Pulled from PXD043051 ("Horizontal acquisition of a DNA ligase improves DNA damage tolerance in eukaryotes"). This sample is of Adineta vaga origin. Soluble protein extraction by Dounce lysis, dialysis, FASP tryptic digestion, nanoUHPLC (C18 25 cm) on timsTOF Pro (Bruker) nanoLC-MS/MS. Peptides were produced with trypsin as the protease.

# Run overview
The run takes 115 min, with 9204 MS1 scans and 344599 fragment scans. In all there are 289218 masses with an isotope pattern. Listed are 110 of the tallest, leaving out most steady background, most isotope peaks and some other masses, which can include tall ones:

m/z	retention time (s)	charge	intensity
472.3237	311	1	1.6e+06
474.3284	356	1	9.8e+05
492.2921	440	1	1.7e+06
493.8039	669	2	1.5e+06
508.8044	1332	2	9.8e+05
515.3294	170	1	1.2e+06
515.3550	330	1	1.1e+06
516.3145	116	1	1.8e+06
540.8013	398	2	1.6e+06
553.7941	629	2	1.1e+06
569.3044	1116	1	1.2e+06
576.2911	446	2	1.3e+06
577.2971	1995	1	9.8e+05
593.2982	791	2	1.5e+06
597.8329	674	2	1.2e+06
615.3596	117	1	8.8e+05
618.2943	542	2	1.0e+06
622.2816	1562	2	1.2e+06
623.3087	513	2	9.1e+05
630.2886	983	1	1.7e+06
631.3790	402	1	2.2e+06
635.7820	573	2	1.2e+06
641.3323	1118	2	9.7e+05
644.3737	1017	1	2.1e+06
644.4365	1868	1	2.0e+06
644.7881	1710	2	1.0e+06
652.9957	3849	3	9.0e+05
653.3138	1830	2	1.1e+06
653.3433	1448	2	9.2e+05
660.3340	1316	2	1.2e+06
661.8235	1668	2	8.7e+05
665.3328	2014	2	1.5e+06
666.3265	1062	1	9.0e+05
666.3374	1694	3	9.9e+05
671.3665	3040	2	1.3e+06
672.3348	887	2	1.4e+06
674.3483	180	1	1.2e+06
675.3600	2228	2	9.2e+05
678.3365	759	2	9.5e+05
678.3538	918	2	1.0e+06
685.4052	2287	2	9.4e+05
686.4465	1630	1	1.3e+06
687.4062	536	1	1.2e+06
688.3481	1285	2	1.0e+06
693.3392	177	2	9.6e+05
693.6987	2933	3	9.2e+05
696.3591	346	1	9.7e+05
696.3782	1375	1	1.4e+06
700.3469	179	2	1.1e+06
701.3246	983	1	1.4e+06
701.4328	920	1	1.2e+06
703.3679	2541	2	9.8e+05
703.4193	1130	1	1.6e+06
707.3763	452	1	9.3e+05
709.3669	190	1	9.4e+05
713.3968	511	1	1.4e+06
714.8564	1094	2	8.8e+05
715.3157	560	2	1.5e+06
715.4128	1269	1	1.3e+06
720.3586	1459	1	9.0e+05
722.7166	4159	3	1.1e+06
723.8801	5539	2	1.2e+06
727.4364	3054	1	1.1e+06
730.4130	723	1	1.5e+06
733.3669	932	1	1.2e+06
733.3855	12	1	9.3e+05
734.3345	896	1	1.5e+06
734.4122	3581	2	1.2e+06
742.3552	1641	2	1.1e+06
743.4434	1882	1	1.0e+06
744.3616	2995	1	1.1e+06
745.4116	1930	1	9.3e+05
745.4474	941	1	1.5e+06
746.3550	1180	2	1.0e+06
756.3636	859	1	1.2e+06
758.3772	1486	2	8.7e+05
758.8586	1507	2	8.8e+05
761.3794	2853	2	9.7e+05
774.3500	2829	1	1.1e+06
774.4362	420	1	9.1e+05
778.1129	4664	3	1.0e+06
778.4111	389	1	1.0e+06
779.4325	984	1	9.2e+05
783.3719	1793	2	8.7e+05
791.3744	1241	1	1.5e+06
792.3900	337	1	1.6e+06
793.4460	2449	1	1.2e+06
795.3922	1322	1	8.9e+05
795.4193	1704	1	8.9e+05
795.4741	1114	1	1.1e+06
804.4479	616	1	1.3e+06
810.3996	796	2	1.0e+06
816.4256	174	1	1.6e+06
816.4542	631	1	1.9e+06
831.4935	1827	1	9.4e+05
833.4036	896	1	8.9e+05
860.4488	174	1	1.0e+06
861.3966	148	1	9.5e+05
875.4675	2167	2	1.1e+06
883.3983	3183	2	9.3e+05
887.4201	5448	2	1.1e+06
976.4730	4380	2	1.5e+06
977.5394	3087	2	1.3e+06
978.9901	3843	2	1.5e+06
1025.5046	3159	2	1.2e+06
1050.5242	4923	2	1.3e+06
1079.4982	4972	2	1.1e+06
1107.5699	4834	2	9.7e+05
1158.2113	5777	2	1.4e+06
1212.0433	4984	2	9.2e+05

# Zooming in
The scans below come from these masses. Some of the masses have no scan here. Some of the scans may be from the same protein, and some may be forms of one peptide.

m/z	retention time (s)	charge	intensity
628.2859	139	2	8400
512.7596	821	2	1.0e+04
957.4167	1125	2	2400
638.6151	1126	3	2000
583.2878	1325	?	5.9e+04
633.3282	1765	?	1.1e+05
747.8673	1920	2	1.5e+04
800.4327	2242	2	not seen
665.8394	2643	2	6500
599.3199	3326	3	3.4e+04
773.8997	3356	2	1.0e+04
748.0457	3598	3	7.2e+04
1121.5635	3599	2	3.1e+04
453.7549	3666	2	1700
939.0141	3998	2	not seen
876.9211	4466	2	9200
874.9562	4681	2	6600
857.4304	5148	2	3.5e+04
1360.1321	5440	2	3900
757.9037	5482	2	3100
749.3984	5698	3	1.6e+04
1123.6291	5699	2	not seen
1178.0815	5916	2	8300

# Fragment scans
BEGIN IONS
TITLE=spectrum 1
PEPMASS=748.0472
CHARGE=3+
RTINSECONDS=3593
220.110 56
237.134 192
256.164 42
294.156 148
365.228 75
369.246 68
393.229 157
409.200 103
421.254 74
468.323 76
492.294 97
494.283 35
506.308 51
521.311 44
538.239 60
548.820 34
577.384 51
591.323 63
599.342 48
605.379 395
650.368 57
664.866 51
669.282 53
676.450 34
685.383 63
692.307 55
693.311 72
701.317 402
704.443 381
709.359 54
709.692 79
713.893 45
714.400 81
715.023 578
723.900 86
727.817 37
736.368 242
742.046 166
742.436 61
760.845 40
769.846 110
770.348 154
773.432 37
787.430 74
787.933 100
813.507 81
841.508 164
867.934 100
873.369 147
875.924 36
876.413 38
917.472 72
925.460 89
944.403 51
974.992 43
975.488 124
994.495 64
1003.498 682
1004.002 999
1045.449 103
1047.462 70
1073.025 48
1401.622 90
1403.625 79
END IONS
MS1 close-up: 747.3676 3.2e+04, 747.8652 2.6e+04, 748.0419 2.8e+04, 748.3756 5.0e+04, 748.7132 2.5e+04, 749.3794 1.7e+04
Rank 1: VHGVVLVHPTGTTAGFMEMMK
Est. probability: 75%
Could also be: -
Ions assigned:
b2: 237.13
internal GVV: 256.16
b3: 294.16
a4: 365.23
b4: 393.23
y3: 409.20
b8²⁺: 421.25
b5: 492.29
y4: 538.24
b11²⁺: 548.82
a6: 577.38
b12²⁺: 599.34
b6: 605.38
y5: 669.28
a7: 676.45
b14²⁺: 685.38
y13-H2O²⁺: 692.31
y13²⁺: 701.32
b7: 704.44
b15²⁺: 713.89
y20³⁺: 715.02
precursor-H2O³⁺: 742.05
y14-H2O²⁺: 760.85
y14²⁺: 769.85
y14²⁺ isotope: 770.35
b16²⁺: 787.43
b16²⁺ isotope: 787.93
a8: 813.51
b8: 841.51
y7: 873.37
y16²⁺: 875.92
b18²⁺: 917.47
y17²⁺: 925.46
y8: 944.40
y18²⁺: 974.99
y19-H2O²⁺: 994.50
y19²⁺: 1003.50
y19²⁺ isotope: 1004.00
y9: 1045.45
y13: 1401.62

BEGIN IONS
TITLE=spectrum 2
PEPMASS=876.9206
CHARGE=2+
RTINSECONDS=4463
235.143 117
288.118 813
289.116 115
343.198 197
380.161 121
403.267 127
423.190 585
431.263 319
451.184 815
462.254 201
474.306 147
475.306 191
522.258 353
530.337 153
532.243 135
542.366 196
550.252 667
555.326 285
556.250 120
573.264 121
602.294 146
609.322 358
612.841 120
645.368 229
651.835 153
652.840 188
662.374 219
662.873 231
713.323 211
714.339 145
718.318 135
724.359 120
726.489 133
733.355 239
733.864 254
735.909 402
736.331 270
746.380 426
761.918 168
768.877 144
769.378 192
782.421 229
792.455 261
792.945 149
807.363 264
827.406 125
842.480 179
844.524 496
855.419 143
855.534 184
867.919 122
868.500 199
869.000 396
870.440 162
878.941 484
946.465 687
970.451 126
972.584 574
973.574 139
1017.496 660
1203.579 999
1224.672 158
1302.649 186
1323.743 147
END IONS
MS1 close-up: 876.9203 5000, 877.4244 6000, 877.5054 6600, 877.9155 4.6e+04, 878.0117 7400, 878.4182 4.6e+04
Rank 1: TDAYVWAAEH[Oxidation]FLASR
Est. probability: 25%
Could also be: -
Source protein: GxGYxYP putative glycoside hydrolase C-terminal domain-containing protein (EDS130_LOCUS16224, A0A814I3X3, Adineta ricciae), if the peptide is right
Ions assigned:
b3: 288.12
b4: 451.18
b5-H2O: 532.24
b5: 550.25
y10²⁺: 602.29
y11²⁺: 651.84
b6-H2O: 718.32
y12-H2O²⁺: 724.36
y12²⁺: 733.36
b6: 736.33
y6: 746.38
y13²⁺: 768.88
y13²⁺ isotope: 769.38
b7: 807.36
precursor-H2O²⁺: 867.92
y8: 946.47
y9: 1017.50
y10: 1203.58
y11: 1302.65

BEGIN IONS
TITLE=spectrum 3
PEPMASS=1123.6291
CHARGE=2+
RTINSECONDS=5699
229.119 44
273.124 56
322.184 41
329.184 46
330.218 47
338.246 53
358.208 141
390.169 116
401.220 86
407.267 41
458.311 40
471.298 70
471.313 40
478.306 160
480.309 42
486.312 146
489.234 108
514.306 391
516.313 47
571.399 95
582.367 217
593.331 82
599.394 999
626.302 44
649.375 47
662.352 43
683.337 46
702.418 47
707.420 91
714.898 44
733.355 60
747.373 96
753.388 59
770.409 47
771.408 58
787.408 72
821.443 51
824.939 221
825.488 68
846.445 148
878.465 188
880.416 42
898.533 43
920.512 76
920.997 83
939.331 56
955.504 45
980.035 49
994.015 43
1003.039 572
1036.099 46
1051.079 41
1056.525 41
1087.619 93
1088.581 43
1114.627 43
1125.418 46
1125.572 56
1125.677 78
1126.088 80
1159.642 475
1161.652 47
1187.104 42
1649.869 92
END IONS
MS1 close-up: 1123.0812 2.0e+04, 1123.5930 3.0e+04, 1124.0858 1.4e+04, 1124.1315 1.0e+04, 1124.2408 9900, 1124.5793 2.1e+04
Rank 1: LKPFIPEYVPAIGDIDAFLK
Est. probability: 99%
Could also be: -
Source protein: Intraflagellar transport protein 46 homolog (EDS130_LOCUS6760, A0A813VBW6, Adineta ricciae)
Ions assigned:
internal DI: 229.12
internal PEY: 390.17
y3: 407.27
a4: 458.31
y4: 478.31
b4: 486.31
internal PEYV: 489.23
a5: 571.40
b5-NH3: 582.37
y5: 593.33
b5: 599.39
internal PFIPEY: 747.37
y7: 821.44
b7: 825.49
y8: 878.47
b17²⁺: 920.51
y18²⁺: 1003.04
b9: 1087.62
precursor-H2O²⁺: 1114.63
y11: 1159.64

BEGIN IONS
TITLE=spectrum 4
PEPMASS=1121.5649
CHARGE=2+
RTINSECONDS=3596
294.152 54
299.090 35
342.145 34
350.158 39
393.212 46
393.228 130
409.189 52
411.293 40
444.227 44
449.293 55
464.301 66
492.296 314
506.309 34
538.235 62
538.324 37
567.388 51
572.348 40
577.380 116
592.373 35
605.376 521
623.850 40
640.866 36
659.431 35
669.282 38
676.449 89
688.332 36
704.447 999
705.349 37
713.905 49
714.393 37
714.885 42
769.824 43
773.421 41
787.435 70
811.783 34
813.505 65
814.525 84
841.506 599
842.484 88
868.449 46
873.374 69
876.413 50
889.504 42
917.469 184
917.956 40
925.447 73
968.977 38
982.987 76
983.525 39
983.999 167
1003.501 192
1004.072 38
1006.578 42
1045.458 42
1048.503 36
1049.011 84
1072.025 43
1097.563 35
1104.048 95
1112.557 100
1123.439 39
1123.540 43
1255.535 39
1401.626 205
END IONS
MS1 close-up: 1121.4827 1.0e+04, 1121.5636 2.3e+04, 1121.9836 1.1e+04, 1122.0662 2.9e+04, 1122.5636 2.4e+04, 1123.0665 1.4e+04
Rank 1: VHGVVLVHPTGTTAGFMEMMK
Est. probability: 75%
Could also be: -
Ions assigned:
b3: 294.15
b4: 393.23
y3: 409.19
a5: 464.30
b5: 492.30
y4: 538.24
a6: 577.38
b6: 605.38
b13-H2O²⁺: 640.87
y5: 669.28
a7: 676.45
b7: 704.45
b15²⁺: 713.91
b16²⁺: 787.44
a8: 813.51
b8: 841.51
y7: 873.37
b18²⁺: 917.47
y17²⁺: 925.45
b19²⁺: 982.99
y19²⁺: 1003.50
y9: 1045.46
b20²⁺: 1048.50
b20²⁺ isotope: 1049.01
y20²⁺: 1072.03
precursor-H2O²⁺: 1112.56
y13: 1401.63

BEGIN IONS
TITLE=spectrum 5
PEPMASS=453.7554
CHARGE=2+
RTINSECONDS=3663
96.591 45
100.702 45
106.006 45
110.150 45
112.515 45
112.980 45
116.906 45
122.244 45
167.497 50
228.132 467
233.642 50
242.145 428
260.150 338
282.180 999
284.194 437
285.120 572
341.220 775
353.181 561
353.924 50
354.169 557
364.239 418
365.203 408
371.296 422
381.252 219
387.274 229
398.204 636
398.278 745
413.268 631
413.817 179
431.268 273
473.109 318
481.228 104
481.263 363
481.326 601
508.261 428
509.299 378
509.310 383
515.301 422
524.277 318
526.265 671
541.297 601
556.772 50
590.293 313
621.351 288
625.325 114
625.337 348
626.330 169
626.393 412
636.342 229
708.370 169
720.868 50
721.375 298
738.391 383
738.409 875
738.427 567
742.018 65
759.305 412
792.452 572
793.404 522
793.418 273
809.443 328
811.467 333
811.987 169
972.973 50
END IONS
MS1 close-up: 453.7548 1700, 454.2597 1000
Rank 1: no peptide assigned

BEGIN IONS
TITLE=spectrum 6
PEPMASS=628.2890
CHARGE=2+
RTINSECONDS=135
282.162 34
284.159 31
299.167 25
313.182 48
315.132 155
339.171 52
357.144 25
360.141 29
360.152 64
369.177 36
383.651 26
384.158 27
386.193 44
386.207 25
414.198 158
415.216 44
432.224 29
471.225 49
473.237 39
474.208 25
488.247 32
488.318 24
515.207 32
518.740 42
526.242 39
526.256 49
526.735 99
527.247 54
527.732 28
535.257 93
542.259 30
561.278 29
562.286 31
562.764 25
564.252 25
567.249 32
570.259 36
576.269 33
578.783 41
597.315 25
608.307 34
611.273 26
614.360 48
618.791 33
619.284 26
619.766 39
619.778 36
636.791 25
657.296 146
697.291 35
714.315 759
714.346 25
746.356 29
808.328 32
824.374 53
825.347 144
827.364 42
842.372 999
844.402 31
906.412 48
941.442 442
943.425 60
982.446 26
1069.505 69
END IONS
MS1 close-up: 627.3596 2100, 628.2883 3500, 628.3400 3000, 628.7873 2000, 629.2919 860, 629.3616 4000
Rank 1: DAQVQGSEEHR
Est. probability: 99%
Could also be: -
Source protein: Uncharacterized protein (EDS130_LOCUS19577, A0A814UFH8, Adineta ricciae)
Ions assigned:
b3: 315.13
b4: 414.20
y8²⁺: 471.23
y9-H2O²⁺: 526.26
y9-NH3²⁺: 526.74
y9²⁺: 535.26
b5: 542.26
y4: 570.26
precursor-H2O²⁺: 619.28
precursor-NH3²⁺: 619.78
y5: 657.30
y6-NH3: 697.29
y6: 714.32
y7-H2O: 824.37
y7-NH3: 825.35
y7: 842.37
y8: 941.44
y9: 1069.51

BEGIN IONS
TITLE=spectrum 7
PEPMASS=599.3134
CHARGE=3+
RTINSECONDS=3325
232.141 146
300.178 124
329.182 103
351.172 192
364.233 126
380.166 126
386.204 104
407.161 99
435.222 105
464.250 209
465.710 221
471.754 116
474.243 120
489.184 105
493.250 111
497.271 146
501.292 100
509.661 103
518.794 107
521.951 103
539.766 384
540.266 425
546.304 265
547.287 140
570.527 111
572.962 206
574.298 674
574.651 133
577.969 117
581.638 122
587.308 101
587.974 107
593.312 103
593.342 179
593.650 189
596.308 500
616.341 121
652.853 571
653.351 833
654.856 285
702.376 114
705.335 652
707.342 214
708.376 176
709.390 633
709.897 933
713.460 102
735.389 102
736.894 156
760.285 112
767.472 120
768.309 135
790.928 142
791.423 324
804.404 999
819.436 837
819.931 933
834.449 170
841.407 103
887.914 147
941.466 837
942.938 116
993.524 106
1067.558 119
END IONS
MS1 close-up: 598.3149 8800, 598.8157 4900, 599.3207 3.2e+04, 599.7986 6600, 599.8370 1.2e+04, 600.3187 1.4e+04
Rank 1: GTGYILLHHVMGGLDGR
Est. probability: 99%
Could also be: -
Source protein: Uncharacterized protein (BJG266_LOCUS37970, A0A815L9Q7, Adineta steineri)
Ions assigned:
y2: 232.14
internal LLH: 364.23
internal TGYI: 435.22
b5-H2O: 474.24
internal LLHH: 501.29
y10²⁺: 539.77
y10²⁺ isotope: 540.27
b10²⁺: 546.30
y6: 574.30
precursor-H2O³⁺: 593.31
precursor-H2O³⁺ isotope: 593.65
y11²⁺: 596.31
y12²⁺: 652.85
y12²⁺ isotope: 653.35
y7: 705.34
y13²⁺: 709.39
y13²⁺ isotope: 709.90
y14²⁺: 790.93
y8: 804.40
y15²⁺: 819.44
y15²⁺ isotope: 819.93
y9: 941.47

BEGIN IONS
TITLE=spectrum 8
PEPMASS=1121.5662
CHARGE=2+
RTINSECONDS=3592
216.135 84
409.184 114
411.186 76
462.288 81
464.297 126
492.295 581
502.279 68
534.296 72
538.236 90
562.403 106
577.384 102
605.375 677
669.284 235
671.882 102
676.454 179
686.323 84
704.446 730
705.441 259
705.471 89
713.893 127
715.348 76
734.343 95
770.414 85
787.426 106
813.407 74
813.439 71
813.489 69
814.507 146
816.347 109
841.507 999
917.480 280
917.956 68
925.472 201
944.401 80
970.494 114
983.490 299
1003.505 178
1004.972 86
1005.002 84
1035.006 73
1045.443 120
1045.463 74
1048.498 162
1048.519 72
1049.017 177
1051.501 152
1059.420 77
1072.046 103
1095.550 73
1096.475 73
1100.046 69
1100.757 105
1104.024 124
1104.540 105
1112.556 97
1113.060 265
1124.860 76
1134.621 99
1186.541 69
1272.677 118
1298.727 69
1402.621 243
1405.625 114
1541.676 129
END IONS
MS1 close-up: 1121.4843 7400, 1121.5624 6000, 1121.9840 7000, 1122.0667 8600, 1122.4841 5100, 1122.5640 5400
Rank 1: VHGVVLVHPTGTTAGFMEMMK
Est. probability: 75%
Could also be: -
Ions assigned:
a5: 464.30
b5: 492.30
y4: 538.24
a6: 577.38
b6: 605.38
y5: 669.28
a7: 676.45
b7: 704.45
b15²⁺: 713.89
b16²⁺: 787.43
y6: 816.35
b8: 841.51
b18²⁺: 917.48
y17²⁺: 925.47
y8: 944.40
y19²⁺: 1003.51
y9: 1045.44
b20²⁺: 1048.52
b20²⁺ isotope: 1049.02
y20²⁺: 1072.05
precursor-H2O²⁺: 1112.56
precursor-NH3²⁺: 1113.06
b13: 1298.73

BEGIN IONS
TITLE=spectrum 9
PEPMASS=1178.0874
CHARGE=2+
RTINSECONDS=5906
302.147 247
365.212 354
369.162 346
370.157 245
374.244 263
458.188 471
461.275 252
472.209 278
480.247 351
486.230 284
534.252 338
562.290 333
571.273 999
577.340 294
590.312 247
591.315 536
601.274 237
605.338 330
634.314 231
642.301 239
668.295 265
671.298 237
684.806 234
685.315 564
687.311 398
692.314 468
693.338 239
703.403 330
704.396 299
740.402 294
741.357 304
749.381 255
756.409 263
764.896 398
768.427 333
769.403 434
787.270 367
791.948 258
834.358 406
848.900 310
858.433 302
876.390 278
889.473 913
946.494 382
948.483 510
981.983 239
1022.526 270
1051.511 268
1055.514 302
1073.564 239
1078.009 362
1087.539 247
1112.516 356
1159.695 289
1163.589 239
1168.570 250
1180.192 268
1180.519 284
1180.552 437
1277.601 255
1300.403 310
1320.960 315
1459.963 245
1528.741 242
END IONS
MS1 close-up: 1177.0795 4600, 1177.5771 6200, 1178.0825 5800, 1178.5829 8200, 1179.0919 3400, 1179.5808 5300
Rank 1: LDDGAVNPWDAAQIWIESINK
Est. probability: 90%
Could also be: -
Source protein: Uncharacterized protein (EDS130_LOCUS1067, A0A813N534, Adineta ricciae)
Ions assigned:
y3: 374.24
y4: 461.28
b5: 472.21
b6: 571.27
y5: 590.31
b7-NH3: 668.30
b7: 685.32
y6: 703.40
y7: 889.47
y19-NH3²⁺: 1055.51
y20-H2O²⁺: 1112.52

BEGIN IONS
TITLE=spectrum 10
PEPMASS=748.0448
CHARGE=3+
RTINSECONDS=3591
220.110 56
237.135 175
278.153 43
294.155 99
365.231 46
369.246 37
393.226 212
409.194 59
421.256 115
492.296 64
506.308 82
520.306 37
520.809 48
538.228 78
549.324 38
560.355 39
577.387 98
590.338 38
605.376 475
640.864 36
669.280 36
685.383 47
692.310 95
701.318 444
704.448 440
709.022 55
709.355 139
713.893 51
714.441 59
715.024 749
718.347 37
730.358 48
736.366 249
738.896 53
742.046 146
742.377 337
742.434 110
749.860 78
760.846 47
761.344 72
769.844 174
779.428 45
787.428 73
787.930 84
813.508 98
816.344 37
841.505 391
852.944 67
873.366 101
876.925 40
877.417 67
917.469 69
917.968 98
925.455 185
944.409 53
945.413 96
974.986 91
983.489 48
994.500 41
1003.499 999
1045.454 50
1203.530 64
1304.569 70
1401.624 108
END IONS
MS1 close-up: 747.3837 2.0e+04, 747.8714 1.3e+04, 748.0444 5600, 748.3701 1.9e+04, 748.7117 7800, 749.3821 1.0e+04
Rank 1: VHGVVLVHPTGTTAGFMEMMK
Est. probability: 75%
Could also be: -
Ions assigned:
b2: 237.14
y2: 278.15
b3: 294.16
a4: 365.23
b4: 393.23
y3: 409.19
b8²⁺: 421.26
b5: 492.30
b10²⁺: 520.31
b10²⁺ isotope: 520.81
a6: 577.39
b12-H2O²⁺: 590.34
b6: 605.38
b13-H2O²⁺: 640.86
y5: 669.28
b14²⁺: 685.38
y13-H2O²⁺: 692.31
y13²⁺: 701.32
b7: 704.45
b15²⁺: 713.89
y20³⁺: 715.02
precursor-H2O³⁺: 742.05
precursor-NH3³⁺: 742.38
y14-H2O²⁺: 760.85
y14-H2O²⁺ isotope: 761.34
y14²⁺: 769.84
b16²⁺: 787.43
b16²⁺ isotope: 787.93
a8: 813.51
y6: 816.34
b8: 841.51
b17²⁺: 852.94
y7: 873.37
b18²⁺: 917.47
b18²⁺ isotope: 917.97
y17²⁺: 925.46
y8: 944.41
y18²⁺: 974.99
y19-H2O²⁺: 994.50
y19²⁺: 1003.50
y9: 1045.45
y11: 1203.53
y12: 1304.57
y13: 1401.62

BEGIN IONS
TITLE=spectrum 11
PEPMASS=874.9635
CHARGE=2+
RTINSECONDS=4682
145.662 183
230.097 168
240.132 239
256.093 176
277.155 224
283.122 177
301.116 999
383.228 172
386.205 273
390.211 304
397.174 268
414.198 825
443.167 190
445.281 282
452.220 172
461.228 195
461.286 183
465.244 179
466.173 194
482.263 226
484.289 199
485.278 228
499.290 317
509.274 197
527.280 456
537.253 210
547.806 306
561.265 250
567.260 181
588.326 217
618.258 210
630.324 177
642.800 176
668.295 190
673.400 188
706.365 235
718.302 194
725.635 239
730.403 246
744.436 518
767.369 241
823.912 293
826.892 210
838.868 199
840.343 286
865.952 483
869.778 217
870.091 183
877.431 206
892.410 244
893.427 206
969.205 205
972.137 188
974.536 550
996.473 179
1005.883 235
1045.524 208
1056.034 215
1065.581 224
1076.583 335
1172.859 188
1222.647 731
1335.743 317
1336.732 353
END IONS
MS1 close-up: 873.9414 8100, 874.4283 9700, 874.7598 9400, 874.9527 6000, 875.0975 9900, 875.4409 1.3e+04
Rank 1: GNEIIFTTEQLLQSR
Est. probability: 90%
Could also be: -
Source protein: Uncharacterized protein (EDS130_LOCUS19577, A0A814UFH8, Adineta ricciae)
Ions assigned:
b3: 301.12
a4: 386.21
y3: 390.21
b4-NH3: 397.17
b4: 414.20
y4-H2O: 485.28
a5: 499.29
b5-H2O: 509.27
b5: 527.28
y6: 744.44
precursor-H2O²⁺: 865.95
y8: 974.54
y10: 1222.65
y11: 1335.74

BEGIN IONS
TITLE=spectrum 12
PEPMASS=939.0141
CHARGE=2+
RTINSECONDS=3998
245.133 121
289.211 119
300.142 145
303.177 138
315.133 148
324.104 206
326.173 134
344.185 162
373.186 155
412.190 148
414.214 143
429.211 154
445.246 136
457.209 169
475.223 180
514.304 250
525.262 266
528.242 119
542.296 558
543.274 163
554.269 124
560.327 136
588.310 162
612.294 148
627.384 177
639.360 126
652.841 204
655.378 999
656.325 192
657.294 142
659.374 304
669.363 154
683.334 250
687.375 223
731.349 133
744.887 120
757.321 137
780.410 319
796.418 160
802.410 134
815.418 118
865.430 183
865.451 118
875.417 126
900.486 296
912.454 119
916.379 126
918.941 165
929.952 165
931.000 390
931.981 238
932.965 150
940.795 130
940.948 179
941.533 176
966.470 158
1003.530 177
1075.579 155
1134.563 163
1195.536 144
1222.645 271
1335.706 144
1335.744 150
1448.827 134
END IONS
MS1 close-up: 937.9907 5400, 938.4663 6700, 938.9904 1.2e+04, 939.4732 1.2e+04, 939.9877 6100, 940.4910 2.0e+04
Compared with scan 11, the neutral mass is about 128.10 Da heavier. The peaks in common include that scan's y10 and y11. Shifted by that mass: scan 11's b3 to 429.21 (b4 here), b4 to 542.30 (b5 here), b5 to 655.38 (b6 here).
Rank 1: KGNEIIFTTEQLLQSR
Est. probability: 90%
Could also be: -
Source protein: Uncharacterized protein (EDS130_LOCUS19577, A0A814UFH8, Adineta ricciae)
Ions assigned:
y3-NH3: 373.19
b4-NH3: 412.19
b4: 429.21
a5: 514.30
b5-NH3: 525.26
b5: 542.30
a6: 627.38
b6: 655.38
y11-H2O²⁺: 659.37
y9: 1075.58
y10: 1222.65
y11: 1335.74
y12: 1448.83

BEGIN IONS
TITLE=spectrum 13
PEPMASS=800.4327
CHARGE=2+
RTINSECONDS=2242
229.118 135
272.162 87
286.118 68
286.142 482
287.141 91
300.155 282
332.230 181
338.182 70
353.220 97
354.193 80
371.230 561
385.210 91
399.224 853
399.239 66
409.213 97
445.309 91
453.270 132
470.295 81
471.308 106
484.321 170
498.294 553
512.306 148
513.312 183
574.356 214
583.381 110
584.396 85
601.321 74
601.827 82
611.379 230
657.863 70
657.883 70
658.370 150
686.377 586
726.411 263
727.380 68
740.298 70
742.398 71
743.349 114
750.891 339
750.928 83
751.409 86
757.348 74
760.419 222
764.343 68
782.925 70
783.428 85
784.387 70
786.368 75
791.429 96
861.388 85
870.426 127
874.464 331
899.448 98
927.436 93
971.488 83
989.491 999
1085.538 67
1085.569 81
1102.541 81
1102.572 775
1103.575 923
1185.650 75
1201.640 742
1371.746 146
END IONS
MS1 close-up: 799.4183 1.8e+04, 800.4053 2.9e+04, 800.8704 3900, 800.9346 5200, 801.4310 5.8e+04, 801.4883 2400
Rank 1: VEGVLVENGEEIKGK
Est. probability: 50%
Could also be: VEGVVLENGEEIKGK, 25%
Ions assigned under the best match:
b2: 229.12
b3: 286.14
y3: 332.23
internal EIK-H2O: 353.22
internal EIK: 371.23
b4: 385.21
internal EGVL: 399.22
y4: 445.31
a5: 470.30
b5: 498.29
y5: 574.36
y12²⁺: 657.86
y13²⁺: 686.38
b7: 726.41
b14²⁺: 727.38
y7-H2O: 742.40
y14²⁺: 750.89
y7: 760.42
precursor-H2O²⁺: 791.43
y8: 874.46
y10-NH3: 1085.54
y10: 1102.57
y10 isotope: 1103.58
y13: 1371.75

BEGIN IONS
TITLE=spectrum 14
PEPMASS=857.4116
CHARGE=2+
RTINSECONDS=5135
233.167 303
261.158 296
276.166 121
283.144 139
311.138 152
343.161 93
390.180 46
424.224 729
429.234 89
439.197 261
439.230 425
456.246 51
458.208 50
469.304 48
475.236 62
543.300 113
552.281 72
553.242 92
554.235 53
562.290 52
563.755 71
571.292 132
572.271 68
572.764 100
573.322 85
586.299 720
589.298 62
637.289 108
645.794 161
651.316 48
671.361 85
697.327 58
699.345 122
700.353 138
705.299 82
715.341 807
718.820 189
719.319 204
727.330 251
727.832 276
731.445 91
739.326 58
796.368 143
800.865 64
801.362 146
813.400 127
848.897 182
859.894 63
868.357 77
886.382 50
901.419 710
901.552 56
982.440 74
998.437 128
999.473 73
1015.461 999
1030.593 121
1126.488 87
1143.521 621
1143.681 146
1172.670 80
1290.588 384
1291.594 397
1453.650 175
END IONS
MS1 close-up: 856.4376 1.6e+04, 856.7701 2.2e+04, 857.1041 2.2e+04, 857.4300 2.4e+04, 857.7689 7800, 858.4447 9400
Rank 1: LFYFQNWEFYTR
Est. probability: 99%
Could also be: -
Source protein: leucine--tRNA ligase (VCS650_LOCUS18477, A0A814M0I1, Adineta steineri)
Ions assigned:
a2: 233.17
b2: 261.16
y2: 276.17
internal FY-CO: 283.14
internal FY: 311.14
internal FQN: 390.18
b3: 424.22
internal YFQ: 439.20
y3: 439.23
internal FYF: 458.21
a4: 543.30
internal YFQN: 553.24
y8-NH3²⁺: 563.76
b4: 571.29
y8²⁺: 572.27
y4: 586.30
y9-NH3²⁺: 637.29
y9²⁺: 645.79
y5-H2O: 697.33
b5: 699.35
y5: 715.34
y10-NH3²⁺: 718.82
y10-NH3²⁺ isotope: 719.32
y10²⁺: 727.33
y10²⁺ isotope: 727.83
b6-NH3: 796.37
y11²⁺: 800.87
b6: 813.40
precursor-NH3²⁺: 848.90
y6: 901.42
b7-NH3: 982.44
y7-NH3: 998.44
b7: 999.47
y7: 1015.46
y8-NH3: 1126.49
y8: 1143.52
y9: 1290.59
y9 isotope: 1291.59
y10: 1453.65

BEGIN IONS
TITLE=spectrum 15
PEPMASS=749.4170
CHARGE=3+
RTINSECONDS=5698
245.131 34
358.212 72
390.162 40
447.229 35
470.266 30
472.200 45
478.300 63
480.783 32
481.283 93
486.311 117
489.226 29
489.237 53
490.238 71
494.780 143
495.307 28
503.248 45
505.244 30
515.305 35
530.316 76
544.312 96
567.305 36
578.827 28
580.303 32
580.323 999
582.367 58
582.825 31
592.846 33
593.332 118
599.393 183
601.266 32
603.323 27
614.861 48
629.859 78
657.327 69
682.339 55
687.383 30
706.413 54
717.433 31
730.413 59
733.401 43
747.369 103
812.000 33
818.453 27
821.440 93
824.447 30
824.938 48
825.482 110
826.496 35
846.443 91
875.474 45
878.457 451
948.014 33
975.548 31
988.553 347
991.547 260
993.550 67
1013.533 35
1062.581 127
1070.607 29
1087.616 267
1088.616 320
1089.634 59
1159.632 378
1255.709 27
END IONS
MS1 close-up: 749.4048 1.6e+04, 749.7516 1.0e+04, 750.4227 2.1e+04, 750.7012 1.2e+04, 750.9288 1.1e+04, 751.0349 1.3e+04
Same neutral mass as scan 3, at another charge and at about the same time. Recurring here: that scan's b5, b7, b9, y4, y5, y7, y8 and y11.
Rank 1: LKPFIPEYVPAIGDIDAFLK
Est. probability: 99%
Could also be: -
Source protein: Intraflagellar transport protein 46 homolog (EDS130_LOCUS6760, A0A813VBW6, Adineta ricciae)
Ions assigned:
internal PFI: 358.21
y4: 478.30
b4: 486.31
internal PEYV: 489.24
b8²⁺: 494.78
internal IPEY: 503.25
b9²⁺: 544.31
y11²⁺: 580.32
b5-NH3: 582.37
b10²⁺: 592.85
y5: 593.33
b5: 599.39
y12²⁺: 629.86
internal PEYVPA: 657.33
y6: 706.41
internal PFIPEY: 747.37
b15-H2O²⁺: 818.45
y7: 821.44
y15²⁺: 824.45
b7: 825.48
y8: 878.46
b8: 988.55
y9: 991.55
y10: 1062.58
b9-NH3: 1070.61
b9: 1087.62
b9 isotope: 1088.62
y11: 1159.63
b11: 1255.71

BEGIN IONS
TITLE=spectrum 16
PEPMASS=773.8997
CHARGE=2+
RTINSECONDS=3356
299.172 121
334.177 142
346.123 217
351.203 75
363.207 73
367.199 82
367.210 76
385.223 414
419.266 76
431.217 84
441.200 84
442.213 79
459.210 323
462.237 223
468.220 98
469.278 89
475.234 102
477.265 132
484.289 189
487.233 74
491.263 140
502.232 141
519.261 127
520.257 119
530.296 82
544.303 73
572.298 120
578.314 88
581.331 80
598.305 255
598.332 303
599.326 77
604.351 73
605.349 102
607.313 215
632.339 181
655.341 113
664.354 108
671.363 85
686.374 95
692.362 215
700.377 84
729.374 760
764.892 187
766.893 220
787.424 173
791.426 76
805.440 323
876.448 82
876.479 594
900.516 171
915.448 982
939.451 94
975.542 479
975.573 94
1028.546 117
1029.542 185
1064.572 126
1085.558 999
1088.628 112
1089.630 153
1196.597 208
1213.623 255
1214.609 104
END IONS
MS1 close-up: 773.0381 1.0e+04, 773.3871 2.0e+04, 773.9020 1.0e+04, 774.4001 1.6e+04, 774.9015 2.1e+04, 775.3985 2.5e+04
Rank 1: YGIQGLWMNVHTK
Est. probability: 99%
Could also be: -
Source protein: Uncharacterized protein (EDS130_LOCUS26300, A0A814XN10, Adineta ricciae)
Ions assigned:
internal GIQ: 299.17
b3: 334.18
y3-H2O: 367.21
y3: 385.22
b4: 462.24
y4: 484.29
a5: 491.26
b5-NH3: 502.23
b5: 519.26
y10-H2O²⁺: 598.31
y5: 598.33
a6: 604.35
y10²⁺: 607.31
b6: 632.34
y11-NH3²⁺: 655.34
y12²⁺: 692.36
y6: 729.37
precursor-H2O²⁺: 764.89
y7: 915.45
y8: 1028.55
y9: 1085.56
y10-NH3: 1196.60
y10: 1213.62

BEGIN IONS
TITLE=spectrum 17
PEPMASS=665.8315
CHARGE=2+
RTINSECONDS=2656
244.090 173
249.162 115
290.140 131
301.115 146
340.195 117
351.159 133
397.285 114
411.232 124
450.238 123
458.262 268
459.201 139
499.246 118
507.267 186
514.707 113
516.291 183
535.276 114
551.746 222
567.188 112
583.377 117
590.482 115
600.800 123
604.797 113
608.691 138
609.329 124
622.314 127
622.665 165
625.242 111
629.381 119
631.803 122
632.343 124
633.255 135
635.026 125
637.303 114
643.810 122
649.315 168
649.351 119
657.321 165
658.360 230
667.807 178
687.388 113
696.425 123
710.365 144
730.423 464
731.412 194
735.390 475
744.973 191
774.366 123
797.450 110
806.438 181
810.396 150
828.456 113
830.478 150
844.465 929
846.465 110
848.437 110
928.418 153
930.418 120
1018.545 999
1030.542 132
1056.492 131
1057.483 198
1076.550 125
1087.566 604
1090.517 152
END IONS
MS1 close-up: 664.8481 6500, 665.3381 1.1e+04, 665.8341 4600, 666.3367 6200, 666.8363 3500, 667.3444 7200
Rank 1: NEGWNTLNNLR
Est. probability: 99%
Could also be: -
Source protein: GxGYxYP putative glycoside hydrolase C-terminal domain-containing protein (EDS130_LOCUS16224, A0A814I3X3, Adineta ricciae)
Ions assigned:
b2: 244.09
b3: 301.12
internal GWNT: 459.20
y8-NH3²⁺: 507.27
y4: 516.29
precursor-NH3²⁺: 657.32
y6: 730.42
y7: 844.47
y8: 1030.54
y9: 1087.57

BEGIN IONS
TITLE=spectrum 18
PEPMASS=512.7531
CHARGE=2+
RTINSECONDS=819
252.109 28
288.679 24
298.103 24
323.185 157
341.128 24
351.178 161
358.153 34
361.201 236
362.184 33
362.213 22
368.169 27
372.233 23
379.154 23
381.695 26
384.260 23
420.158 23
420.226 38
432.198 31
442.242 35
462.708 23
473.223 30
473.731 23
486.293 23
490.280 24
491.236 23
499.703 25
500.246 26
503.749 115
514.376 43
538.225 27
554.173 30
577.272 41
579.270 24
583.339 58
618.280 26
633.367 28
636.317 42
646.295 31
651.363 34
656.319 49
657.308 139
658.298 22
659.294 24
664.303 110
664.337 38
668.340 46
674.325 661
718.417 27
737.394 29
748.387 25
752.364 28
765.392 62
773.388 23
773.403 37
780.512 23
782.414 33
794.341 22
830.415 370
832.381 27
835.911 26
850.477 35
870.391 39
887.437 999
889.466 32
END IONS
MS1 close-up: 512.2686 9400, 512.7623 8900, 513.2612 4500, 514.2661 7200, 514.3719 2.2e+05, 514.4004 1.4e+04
Rank 1: HGGVPSEWR
Est. probability: 99%
Could also be: -
Source protein: GxGYxYP putative glycoside hydrolase C-terminal domain-containing protein (EDS130_LOCUS16224, A0A814I3X3, Adineta ricciae)
Ions assigned:
b3: 252.11
a4: 323.19
b4: 351.18
y2: 361.20
precursor-H2O²⁺: 503.75
y4: 577.27
b7-H2O: 646.30
y5-H2O: 656.32
b7: 664.30
y5: 674.33
y6: 773.39
y7: 830.42
y8: 887.44

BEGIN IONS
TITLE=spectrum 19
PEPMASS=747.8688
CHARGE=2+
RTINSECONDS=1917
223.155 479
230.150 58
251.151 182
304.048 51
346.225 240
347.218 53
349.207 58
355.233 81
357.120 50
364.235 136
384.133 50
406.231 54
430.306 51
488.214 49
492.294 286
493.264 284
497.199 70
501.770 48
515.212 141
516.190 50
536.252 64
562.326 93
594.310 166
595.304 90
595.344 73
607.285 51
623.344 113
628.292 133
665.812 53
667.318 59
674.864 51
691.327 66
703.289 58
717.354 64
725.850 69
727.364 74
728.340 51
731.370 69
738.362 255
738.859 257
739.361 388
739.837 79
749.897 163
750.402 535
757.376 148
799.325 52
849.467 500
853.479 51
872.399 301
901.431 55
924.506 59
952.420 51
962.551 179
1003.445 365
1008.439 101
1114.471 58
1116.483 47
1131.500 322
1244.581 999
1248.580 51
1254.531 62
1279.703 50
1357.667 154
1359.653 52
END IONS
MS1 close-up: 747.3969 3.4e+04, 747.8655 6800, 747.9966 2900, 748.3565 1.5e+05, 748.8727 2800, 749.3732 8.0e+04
Rank 1: none found

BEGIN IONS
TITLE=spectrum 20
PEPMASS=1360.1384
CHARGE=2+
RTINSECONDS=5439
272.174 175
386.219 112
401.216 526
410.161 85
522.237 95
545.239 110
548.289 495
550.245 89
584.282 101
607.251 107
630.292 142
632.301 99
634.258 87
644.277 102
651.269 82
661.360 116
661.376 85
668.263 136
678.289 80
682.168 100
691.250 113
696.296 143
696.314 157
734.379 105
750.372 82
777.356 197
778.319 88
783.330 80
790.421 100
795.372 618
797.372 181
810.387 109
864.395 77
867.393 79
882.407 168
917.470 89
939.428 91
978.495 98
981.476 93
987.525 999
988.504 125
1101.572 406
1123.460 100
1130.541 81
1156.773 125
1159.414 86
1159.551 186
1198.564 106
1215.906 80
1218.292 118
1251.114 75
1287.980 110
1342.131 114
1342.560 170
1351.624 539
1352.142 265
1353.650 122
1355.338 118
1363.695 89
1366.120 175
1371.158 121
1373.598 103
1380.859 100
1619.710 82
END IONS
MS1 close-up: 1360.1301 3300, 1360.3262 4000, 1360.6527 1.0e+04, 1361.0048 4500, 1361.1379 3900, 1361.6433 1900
Rank 1: TANDFFVSGDSGSGYLNPTQLFEPR
Est. probability: 99%
Could also be: -
Source protein: GxGYxYP putative glycoside hydrolase C-terminal domain-containing protein (EDS130_LOCUS16224, A0A814I3X3, Adineta ricciae)
Ions assigned:
y2: 272.17
y3: 401.22
y4: 548.29
y5: 661.36
b6-H2O: 678.29
b6: 696.30
b7-H2O: 777.36
b7: 795.37
b8-H2O: 864.40
b8: 882.41
b9: 939.43
y8: 987.53
y9: 1101.57
b11-H2O: 1123.46
y21²⁺: 1159.55
b14: 1342.56
precursor-NH3²⁺: 1351.62

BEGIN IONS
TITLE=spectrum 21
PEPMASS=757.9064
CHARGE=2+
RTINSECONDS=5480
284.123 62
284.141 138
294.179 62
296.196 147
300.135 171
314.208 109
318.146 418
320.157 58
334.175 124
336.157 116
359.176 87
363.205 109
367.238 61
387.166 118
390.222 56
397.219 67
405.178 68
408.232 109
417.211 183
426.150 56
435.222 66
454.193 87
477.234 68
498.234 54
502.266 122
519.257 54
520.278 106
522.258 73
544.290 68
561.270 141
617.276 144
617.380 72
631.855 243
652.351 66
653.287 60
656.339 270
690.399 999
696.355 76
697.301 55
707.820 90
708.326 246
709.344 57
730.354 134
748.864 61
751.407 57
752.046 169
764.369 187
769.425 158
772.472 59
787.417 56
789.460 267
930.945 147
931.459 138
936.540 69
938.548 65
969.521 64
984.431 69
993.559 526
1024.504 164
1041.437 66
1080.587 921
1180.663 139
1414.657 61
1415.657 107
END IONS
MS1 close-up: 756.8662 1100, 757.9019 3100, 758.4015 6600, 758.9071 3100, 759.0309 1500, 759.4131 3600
Rank 1: FSTVSGFVPWLFK
Est. probability: 99%
Could also be: -
Source protein: GxGYxYP putative glycoside hydrolase C-terminal domain-containing protein (EDS130_LOCUS16224, A0A814I3X3, Adineta ricciae)
Ions assigned:
internal PW: 284.14
y2: 294.18
b3-H2O: 318.15
b3: 336.16
b4-H2O: 417.21
b4: 435.22
b5: 522.26
internal PWLF: 544.29
b6-H2O: 561.27
y11-H2O²⁺: 631.86
y5: 690.40
b7-H2O: 708.33
y6: 789.46
y7: 936.54
y8: 993.56
y9: 1080.59

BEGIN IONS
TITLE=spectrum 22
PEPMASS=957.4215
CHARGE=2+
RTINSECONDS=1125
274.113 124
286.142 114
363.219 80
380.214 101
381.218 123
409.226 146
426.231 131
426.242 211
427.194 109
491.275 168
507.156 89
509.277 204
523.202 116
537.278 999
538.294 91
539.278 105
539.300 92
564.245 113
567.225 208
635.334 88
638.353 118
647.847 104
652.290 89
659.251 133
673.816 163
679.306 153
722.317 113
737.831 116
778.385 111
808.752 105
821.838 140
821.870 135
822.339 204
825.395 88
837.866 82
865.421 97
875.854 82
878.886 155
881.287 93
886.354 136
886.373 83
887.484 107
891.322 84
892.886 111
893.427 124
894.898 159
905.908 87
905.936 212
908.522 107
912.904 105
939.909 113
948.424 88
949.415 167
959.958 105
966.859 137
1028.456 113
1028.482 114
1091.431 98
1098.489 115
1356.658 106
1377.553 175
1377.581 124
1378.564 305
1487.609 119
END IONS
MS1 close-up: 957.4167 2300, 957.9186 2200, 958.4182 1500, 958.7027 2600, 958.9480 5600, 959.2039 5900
Rank 1: GTIHQPGSSYC[Carbamidomethyl]QGC[Carbamidomethyl]AYK
Est. probability: 90%
Could also be: -
Source protein: Cysteine-rich PDZ-binding protein (XAT740_LOCUS17717, A0A814NCJ9, Adineta ricciae)
Ions assigned:
y3: 381.22
b4: 409.23
b5: 537.28
b8: 778.39
y14²⁺: 821.84
y14²⁺ isotope: 822.34
b9: 865.42
b16-NH3²⁺: 875.85
y7: 886.35
precursor-H2O²⁺: 948.42
b10: 1028.48
y12: 1377.55
y13-H2O: 1487.61

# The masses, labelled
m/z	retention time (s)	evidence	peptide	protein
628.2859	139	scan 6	DAQVQGSEEHR	Uncharacterized protein (A0A814UFH8)
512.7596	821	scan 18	HGGVPSEWR	GxGYxYP putative glycoside hydrolase C-terminal domain-containing protein (A0A814I3X3)
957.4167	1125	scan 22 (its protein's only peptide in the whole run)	GTIHQPGSSYC[Carbamidomethyl]QGC[Carbamidomethyl]AYK	Cysteine-rich PDZ-binding protein (A0A814NCJ9) (rests on one peptide)
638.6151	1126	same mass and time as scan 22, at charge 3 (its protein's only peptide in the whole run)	GTIHQPGSSYC[Carbamidomethyl]QGC[Carbamidomethyl]AYK	Cysteine-rich PDZ-binding protein (A0A814NCJ9) (rests on one peptide)
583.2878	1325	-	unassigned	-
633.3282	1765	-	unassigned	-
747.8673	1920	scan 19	unassigned	-
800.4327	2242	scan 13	VEGVLVENGEEIKGK (only a guess)	-
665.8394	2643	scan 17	NEGWNTLNNLR	GxGYxYP putative glycoside hydrolase C-terminal domain-containing protein (A0A814I3X3)
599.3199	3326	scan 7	GTGYILLHHVMGGLDGR	Uncharacterized protein (A0A815L9Q7)
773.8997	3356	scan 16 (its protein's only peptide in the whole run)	YGIQGLWMNVHTK	Uncharacterized protein (A0A814XN10) (rests on one peptide)
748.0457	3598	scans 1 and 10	VHGVVLVHPTGTTAGFMEMMK (uncertain)	-
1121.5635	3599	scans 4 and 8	VHGVVLVHPTGTTAGFMEMMK (uncertain)	-
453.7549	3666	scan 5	unassigned	-
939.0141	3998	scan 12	KGNEIIFTTEQLLQSR	Uncharacterized protein (A0A814UFH8)
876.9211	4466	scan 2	TDAYVWAAEH[Oxidation]FLASR (only a guess)	GxGYxYP putative glycoside hydrolase C-terminal domain-containing protein (A0A814I3X3), if the peptide is right
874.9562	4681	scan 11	GNEIIFTTEQLLQSR	Uncharacterized protein (A0A814UFH8)
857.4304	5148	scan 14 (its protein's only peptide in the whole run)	LFYFQNWEFYTR	leucine--tRNA ligase (A0A814M0I1) (rests on one peptide)
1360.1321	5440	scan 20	TANDFFVSGDSGSGYLNPTQLFEPR	GxGYxYP putative glycoside hydrolase C-terminal domain-containing protein (A0A814I3X3)
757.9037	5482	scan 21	FSTVSGFVPWLFK	GxGYxYP putative glycoside hydrolase C-terminal domain-containing protein (A0A814I3X3)
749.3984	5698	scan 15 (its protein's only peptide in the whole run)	LKPFIPEYVPAIGDIDAFLK	Intraflagellar transport protein 46 homolog (A0A813VBW6) (rests on one peptide)
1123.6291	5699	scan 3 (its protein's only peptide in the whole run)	LKPFIPEYVPAIGDIDAFLK	Intraflagellar transport protein 46 homolog (A0A813VBW6) (rests on one peptide)
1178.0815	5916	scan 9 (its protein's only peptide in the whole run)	LDDGAVNPWDAAQIWIESINK	Uncharacterized protein (A0A813N534) (rests on one peptide)

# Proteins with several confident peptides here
- Scans 6, 11 and 12: 3 peptides of Uncharacterized protein (EDS130_LOCUS19577, A0A814UFH8, Adineta ricciae). These scans cover residues 116-126 and 347-362 of its 384 residues.
- Scans 17, 18, 20 and 21: 4 peptides of GxGYxYP putative glycoside hydrolase C-terminal domain-containing protein (EDS130_LOCUS16224, A0A814I3X3, Adineta ricciae). These scans cover residues 271-283, 289-297, 421-445 and 627-637 of its 706 residues. Scan 2 may belong here too.